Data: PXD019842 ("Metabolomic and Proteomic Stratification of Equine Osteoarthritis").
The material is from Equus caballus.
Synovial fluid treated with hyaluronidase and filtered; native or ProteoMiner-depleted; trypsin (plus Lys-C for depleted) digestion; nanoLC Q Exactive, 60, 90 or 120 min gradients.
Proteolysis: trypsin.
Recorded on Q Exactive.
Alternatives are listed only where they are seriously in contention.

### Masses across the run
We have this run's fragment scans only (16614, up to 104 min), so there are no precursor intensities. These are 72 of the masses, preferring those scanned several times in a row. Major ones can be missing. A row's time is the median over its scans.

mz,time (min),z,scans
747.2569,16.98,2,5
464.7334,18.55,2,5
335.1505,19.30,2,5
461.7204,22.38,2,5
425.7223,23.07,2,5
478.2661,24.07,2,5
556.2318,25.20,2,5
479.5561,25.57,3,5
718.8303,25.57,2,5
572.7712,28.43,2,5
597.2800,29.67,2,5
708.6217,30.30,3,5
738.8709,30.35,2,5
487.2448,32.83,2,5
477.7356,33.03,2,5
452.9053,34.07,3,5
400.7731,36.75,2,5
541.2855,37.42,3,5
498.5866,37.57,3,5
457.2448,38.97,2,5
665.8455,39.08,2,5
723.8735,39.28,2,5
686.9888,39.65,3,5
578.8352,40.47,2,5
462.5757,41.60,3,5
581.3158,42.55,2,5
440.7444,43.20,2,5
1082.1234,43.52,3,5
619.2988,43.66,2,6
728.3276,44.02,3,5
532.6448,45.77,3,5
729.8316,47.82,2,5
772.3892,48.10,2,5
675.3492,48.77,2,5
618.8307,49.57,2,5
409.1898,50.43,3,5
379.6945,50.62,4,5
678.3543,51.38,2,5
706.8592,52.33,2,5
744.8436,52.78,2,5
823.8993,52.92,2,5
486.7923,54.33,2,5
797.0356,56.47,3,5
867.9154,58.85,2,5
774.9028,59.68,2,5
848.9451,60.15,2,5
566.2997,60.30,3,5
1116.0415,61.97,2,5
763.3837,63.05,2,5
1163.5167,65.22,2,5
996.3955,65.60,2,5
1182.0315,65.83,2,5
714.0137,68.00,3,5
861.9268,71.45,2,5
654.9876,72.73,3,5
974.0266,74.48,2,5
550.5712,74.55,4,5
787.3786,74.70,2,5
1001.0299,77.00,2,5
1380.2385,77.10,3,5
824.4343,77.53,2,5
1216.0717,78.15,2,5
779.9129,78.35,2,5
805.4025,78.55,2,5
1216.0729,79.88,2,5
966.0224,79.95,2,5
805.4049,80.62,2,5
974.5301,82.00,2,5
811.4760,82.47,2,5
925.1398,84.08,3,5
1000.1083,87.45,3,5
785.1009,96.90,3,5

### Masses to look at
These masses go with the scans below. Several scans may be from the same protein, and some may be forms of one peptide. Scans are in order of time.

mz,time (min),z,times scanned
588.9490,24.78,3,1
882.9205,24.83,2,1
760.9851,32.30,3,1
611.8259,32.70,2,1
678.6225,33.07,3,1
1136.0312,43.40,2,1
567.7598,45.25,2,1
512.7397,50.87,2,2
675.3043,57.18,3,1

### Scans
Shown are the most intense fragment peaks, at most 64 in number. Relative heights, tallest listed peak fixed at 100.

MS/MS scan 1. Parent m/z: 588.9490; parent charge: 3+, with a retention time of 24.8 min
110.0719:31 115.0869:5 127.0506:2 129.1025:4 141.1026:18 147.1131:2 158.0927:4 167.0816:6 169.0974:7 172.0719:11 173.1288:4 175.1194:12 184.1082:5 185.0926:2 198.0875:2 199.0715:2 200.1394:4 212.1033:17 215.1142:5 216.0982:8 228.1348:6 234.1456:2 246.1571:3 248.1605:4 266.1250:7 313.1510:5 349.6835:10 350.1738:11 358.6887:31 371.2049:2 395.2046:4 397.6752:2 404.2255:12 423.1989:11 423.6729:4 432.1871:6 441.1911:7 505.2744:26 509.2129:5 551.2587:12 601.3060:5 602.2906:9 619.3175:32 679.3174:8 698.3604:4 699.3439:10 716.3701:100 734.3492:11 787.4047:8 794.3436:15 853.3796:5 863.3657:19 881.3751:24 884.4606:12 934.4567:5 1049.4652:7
Possible sequences:
* DGLHQQDSPAPNTGTAR (confident, 99%)
From: Complement C5 (C5, A0A9L0RMF3)
Peak labels:
  175.1194 y1
  246.1571 y2
  404.2255 y4
  505.2744 y5
  619.3175 y6
  716.3701 y7
  358.6887 y7++
  787.4047 y8
  884.4606 y9
  423.1989 b4
  212.1033 b4++
  551.2587 b5
  679.3174 b6
  794.3436 b7
  397.6752 b7++
  881.3751 b8
  441.1911 b8++
  1049.4652 b10
  158.0927 y1-NH3
  601.3060 y6-H2O
  602.2906 y6-NH3
  698.3604 y7-H2O
  699.3439 y7-NH3
  349.6835 y7-H2O++
  350.1738 y7-NH3++
  863.3657 b8-H2O
  432.1871 b8-H2O++
  395.2046 a4
  853.3796 a8
  141.1026 int. PA-CO
  167.0816 int. SP-H2O
  169.0974 int. PA
  185.0926 int. SP
  198.0875 int. NT-H2O
  216.0982 int. NT
  266.1250 int. HQ
  313.1510 int. PNT
  509.2129 int. HQQD
  110.0719 immonium H

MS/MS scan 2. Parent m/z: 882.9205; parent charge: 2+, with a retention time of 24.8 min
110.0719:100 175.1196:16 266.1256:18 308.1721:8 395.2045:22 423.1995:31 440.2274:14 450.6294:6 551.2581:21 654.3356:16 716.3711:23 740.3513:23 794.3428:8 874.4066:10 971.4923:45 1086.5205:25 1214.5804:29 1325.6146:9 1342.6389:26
The same neutral mass as scan 1, in a different charge state and at about the same time. The peaks in common include that scan's b4, b5, b7, y1 and y7.
Possible sequences:
* DGLHQQDSPAPNTGTAR (fairly confident, 90%)
From: Complement C5 (C5, A0A9L0RMF3)
Peak labels:
  175.1196 y1
  716.3711 y7
  971.4923 y10
  1086.5205 y11
  1214.5804 y12
  1342.6389 y13
  740.3513 y14++
  423.1995 b4
  551.2581 b5
  794.3428 b7
  1325.6146 y13-NH3
  395.2045 a4
  874.4066 p-NH3++
  266.1256 int. HQ
  308.1721 int. GLH
  110.0719 immonium H

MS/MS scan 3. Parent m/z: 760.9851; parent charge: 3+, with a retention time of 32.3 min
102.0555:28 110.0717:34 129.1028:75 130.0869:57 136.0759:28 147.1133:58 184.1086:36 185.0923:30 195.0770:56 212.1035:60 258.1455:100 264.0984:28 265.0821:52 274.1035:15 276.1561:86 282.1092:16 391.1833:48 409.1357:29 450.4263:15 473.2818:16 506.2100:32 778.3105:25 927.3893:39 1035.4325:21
Possible sequences:
* NPSEGLEENYC(cam)RNPDN(deam)DEK (fairly confident, 85%)
* another sequence or form (doubtful, 15%)
From: Plasminogen (PLG, A0A9L0SQ87)
Peak labels:
  147.1133 y1
  276.1561 y2
  391.1833 y3
  506.2100 y4
  927.3893 y15++
  1035.4325 y17++
  212.1035 b2
  129.1028 y1-H2O
  130.0869 y1-NH3
  258.1455 y2-H2O
  195.0770 b2-NH3
  282.1092 b3-NH3
  184.1086 a2
  185.0923 int. PS
  274.1035 int. SEG
  102.0555 immonium E
  136.0759 immonium Y

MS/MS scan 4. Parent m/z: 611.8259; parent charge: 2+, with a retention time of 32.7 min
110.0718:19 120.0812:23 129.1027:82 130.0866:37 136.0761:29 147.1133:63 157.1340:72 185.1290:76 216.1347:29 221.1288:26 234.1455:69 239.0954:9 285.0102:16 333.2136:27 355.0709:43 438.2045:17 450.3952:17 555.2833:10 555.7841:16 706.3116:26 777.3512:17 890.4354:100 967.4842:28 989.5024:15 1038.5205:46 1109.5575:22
Possible sequences:
* LAAGAQQIDVSK, carrying a sodium ion in place of a proton (+21.982 Da) at an undetermined site (fairly confident, 90%)
From: Plasminogen (PLG, A0A9L0SQ87)
Peak labels:
  147.1133 y1
  234.1455 y2
  333.2136 y3
  967.4842 y9
  1038.5205 y10
  1109.5575 y11
  555.2833 y11++
  185.1290 b2
  890.4354 b9
  989.5024 b10
  129.1027 y1-H2O
  130.0866 y1-NH3
  216.1347 y2-H2O
  157.1340 a2

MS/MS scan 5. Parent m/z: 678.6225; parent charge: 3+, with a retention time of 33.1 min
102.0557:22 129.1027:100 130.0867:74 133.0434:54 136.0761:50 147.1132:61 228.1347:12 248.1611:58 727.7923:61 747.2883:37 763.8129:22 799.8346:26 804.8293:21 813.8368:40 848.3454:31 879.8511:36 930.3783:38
Possible sequences:
* C(pyrocam)NRGFEYSERGDATC(cam)TK (doubtful, 35%)
* another sequence or form (leaning, 65%)
From: Complement factor H (CFH, F7E3H8), if the peptide is right
Peak labels:
  147.1132 y1
  248.1611 y2
  747.2883 b6
  727.7923 b12++
  813.8368 b14++
  129.1027 y1-H2O
  130.0867 y1-NH3
  804.8293 b14-H2O++
  102.0557 immonium E
  133.0434 immonium C(cam)
  136.0761 immonium Y

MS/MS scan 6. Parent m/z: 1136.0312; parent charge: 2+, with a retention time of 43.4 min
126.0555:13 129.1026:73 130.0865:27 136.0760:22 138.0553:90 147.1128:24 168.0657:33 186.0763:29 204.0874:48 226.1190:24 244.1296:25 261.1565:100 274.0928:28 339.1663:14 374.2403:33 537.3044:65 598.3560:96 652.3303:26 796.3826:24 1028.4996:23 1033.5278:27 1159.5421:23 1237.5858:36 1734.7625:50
Possible sequences:
* AVSDRELQEMSTQGSN(deam)YINK (fairly confident, 90%)
From: Clusterin (CLU, Q29482)
Peak labels:
  147.1128 y1
  261.1565 y2
  374.2403 y3
  537.3044 y4
  652.3303 y5
  796.3826 y7
  1028.4996 b9
  1159.5421 b10
  1734.7625 b16
  129.1026 y1-H2O
  130.0865 y1-NH3
  244.1296 y2-NH3
  136.0760 immonium Y

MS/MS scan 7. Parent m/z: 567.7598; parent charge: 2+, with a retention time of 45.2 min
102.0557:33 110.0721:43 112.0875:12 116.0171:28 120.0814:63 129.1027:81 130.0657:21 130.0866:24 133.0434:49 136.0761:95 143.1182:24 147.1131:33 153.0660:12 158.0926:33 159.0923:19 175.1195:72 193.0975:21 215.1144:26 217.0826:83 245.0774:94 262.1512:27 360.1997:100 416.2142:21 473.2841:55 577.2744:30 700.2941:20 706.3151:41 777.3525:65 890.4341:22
Possible sequences:
* DEIAEWESR (confident, 99%)
From: Sorting nexin-1 (SNX1, A0A5F5PGU1)
Peak labels:
  175.1195 y1
  262.1512 y2
  577.2744 y4
  706.3151 y5
  777.3525 y6
  890.4341 y7
  245.0774 b2
  158.0926 y1-NH3
  217.0826 a2
  102.0557 immonium E
  112.0875 immonium R-NH3
  159.0923 immonium W

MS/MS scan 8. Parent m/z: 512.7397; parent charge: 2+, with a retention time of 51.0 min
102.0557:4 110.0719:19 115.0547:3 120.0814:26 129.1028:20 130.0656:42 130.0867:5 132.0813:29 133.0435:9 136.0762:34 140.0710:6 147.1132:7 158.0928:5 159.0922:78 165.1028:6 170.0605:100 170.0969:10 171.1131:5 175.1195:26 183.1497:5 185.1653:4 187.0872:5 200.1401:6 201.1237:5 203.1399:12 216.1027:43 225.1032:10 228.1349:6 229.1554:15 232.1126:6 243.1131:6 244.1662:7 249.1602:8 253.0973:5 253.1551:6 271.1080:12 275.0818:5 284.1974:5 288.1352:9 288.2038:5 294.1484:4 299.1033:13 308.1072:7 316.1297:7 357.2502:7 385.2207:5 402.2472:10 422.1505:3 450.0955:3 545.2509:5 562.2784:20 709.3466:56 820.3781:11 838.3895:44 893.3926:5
Possible sequences:
* WEFC(cam)NLR (confident, 99%)
From: Plasminogen (PLG, A0A9L0SQ87)
Peak labels:
  175.1195 y1
  288.2038 y2
  402.2472 y3
  562.2784 y4
  709.3466 y5
  838.3895 y6
  316.1297 b2
  158.0928 y1-NH3
  385.2207 y3-NH3
  545.2509 y4-NH3
  820.3781 y6-H2O
  288.1352 a2
  422.1505 int. FC(cam)N
  102.0557 immonium E
  120.0814 immonium F
  133.0435 immonium C(cam)
  159.0922 immonium W

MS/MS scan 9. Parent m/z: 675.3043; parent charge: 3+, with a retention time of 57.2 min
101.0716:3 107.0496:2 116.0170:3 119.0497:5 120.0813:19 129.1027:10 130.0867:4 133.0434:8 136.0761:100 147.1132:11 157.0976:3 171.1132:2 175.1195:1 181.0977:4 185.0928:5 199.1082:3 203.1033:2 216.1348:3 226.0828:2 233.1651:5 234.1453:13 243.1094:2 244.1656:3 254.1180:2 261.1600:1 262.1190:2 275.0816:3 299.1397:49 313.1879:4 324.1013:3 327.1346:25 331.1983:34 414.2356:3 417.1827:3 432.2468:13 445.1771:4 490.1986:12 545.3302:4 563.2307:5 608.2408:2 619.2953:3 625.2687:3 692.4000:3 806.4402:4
Possible sequences:
* YYYYYC(cam)NQNFLTPSK (confident, 99%)
From: Complement factor H (CFH, F7E3H8)
Peak labels:
  147.1132 y1
  234.1453 y2
  331.1983 y3
  432.2468 y4
  545.3302 y5
  692.4000 y6
  806.4402 y7
  327.1346 b2
  490.1986 b3
  129.1027 y1-H2O
  130.0867 y1-NH3
  216.1348 y2-H2O
  313.1879 y3-H2O
  157.0976 y3-H2O++
  414.2356 y4-H2O
  299.1397 a2
  171.1132 int. TP-CO
  181.0977 int. TP-H2O
  185.0928 int. PS
  199.1082 int. TP
  233.1651 int. FL-CO
  243.1094 int. NQ
  261.1600 int. FL
  262.1190 int. NF
  275.0816 int. C(cam)N
  324.1013 int. YC(cam)
  101.0716 immonium Q
  120.0813 immonium F
  133.0434 immonium C(cam)
  136.0761 immonium Y

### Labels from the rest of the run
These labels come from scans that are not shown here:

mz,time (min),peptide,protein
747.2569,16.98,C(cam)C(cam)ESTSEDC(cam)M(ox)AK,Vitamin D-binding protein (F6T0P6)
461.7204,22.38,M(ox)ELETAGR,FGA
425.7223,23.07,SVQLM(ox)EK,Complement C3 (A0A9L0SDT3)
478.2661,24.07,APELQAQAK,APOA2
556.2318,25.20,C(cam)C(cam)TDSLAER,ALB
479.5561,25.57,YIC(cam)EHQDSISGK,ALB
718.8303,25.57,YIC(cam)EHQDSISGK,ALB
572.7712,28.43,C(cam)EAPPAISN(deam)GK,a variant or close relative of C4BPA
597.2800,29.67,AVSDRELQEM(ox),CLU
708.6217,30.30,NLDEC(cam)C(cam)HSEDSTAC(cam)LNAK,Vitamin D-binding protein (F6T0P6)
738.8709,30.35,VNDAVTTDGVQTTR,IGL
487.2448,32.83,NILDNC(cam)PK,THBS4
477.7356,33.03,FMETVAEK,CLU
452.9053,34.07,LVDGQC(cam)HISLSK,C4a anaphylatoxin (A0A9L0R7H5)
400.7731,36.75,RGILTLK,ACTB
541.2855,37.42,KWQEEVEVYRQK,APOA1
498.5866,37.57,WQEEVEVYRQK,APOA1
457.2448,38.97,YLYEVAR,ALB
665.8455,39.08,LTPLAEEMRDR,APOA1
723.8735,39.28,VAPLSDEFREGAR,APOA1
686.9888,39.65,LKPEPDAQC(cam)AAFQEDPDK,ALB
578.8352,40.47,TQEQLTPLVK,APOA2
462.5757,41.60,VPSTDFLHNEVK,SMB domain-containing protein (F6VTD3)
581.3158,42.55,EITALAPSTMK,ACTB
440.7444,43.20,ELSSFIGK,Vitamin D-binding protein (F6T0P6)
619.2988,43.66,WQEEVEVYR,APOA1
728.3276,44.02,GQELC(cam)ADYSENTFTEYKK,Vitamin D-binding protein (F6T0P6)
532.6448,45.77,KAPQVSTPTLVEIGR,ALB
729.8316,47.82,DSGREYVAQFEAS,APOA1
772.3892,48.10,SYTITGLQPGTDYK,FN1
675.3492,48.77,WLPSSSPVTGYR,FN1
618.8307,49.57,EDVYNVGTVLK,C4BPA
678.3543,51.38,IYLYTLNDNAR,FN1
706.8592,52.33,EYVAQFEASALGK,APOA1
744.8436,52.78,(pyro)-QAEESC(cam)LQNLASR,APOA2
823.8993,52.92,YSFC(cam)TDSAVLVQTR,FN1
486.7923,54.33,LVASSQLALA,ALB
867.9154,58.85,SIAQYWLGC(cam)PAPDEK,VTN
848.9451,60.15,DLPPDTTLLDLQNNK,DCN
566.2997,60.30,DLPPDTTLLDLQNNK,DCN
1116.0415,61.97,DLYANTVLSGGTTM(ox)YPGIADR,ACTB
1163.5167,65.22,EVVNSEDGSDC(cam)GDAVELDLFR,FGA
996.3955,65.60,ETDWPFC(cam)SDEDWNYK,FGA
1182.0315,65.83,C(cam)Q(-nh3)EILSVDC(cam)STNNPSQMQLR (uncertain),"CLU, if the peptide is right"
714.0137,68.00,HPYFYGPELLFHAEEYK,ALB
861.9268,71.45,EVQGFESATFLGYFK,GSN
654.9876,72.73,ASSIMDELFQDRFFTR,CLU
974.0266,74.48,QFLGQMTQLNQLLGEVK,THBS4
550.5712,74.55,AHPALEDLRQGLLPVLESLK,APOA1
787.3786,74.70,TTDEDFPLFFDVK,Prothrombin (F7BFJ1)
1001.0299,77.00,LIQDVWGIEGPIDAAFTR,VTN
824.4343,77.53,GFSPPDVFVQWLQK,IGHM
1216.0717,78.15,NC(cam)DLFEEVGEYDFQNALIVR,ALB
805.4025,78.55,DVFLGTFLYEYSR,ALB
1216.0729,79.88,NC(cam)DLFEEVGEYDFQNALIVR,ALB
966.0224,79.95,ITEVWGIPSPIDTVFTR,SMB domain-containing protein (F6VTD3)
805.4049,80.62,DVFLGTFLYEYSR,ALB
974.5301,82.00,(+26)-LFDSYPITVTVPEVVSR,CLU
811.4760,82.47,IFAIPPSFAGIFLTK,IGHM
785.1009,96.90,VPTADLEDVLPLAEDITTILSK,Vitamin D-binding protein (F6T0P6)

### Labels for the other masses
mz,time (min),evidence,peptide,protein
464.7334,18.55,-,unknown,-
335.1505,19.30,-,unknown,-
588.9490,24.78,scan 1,DGLHQQDSPAPNTGTAR,Complement C5 (A0A9L0RMF3)
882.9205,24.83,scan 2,DGLHQQDSPAPNTGTAR,Complement C5 (A0A9L0RMF3)
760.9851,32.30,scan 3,NPSEGLEENYC(cam)RNPDN(deam)DEK,PLG
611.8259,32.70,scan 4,"LAAGAQQIDVSK and a sodium ion in place of a proton (+21.982 Da), position not fixed by the fragments",PLG
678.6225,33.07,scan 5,C(pyrocam)NRGFEYSERGDATC(cam)TK (only a guess),"CFH, if the peptide is right"
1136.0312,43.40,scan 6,AVSDRELQEMSTQGSN(deam)YINK,CLU
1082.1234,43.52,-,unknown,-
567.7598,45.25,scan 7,DEIAEWESR,SNX1
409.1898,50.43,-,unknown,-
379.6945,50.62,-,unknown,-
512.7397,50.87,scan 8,WEFC(cam)NLR,PLG
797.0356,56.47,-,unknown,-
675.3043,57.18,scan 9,YYYYYC(cam)NQNFLTPSK,CFH
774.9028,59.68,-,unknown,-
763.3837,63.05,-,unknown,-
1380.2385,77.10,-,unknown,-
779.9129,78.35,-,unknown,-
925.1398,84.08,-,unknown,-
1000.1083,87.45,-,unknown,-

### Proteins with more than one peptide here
- Scans 3, 4 and 8: 3 peptides of Plasminogen (PLG, A0A9L0SQ87). These scans cover residues 209-227, 513-519 and 713-724 of its 878 residues.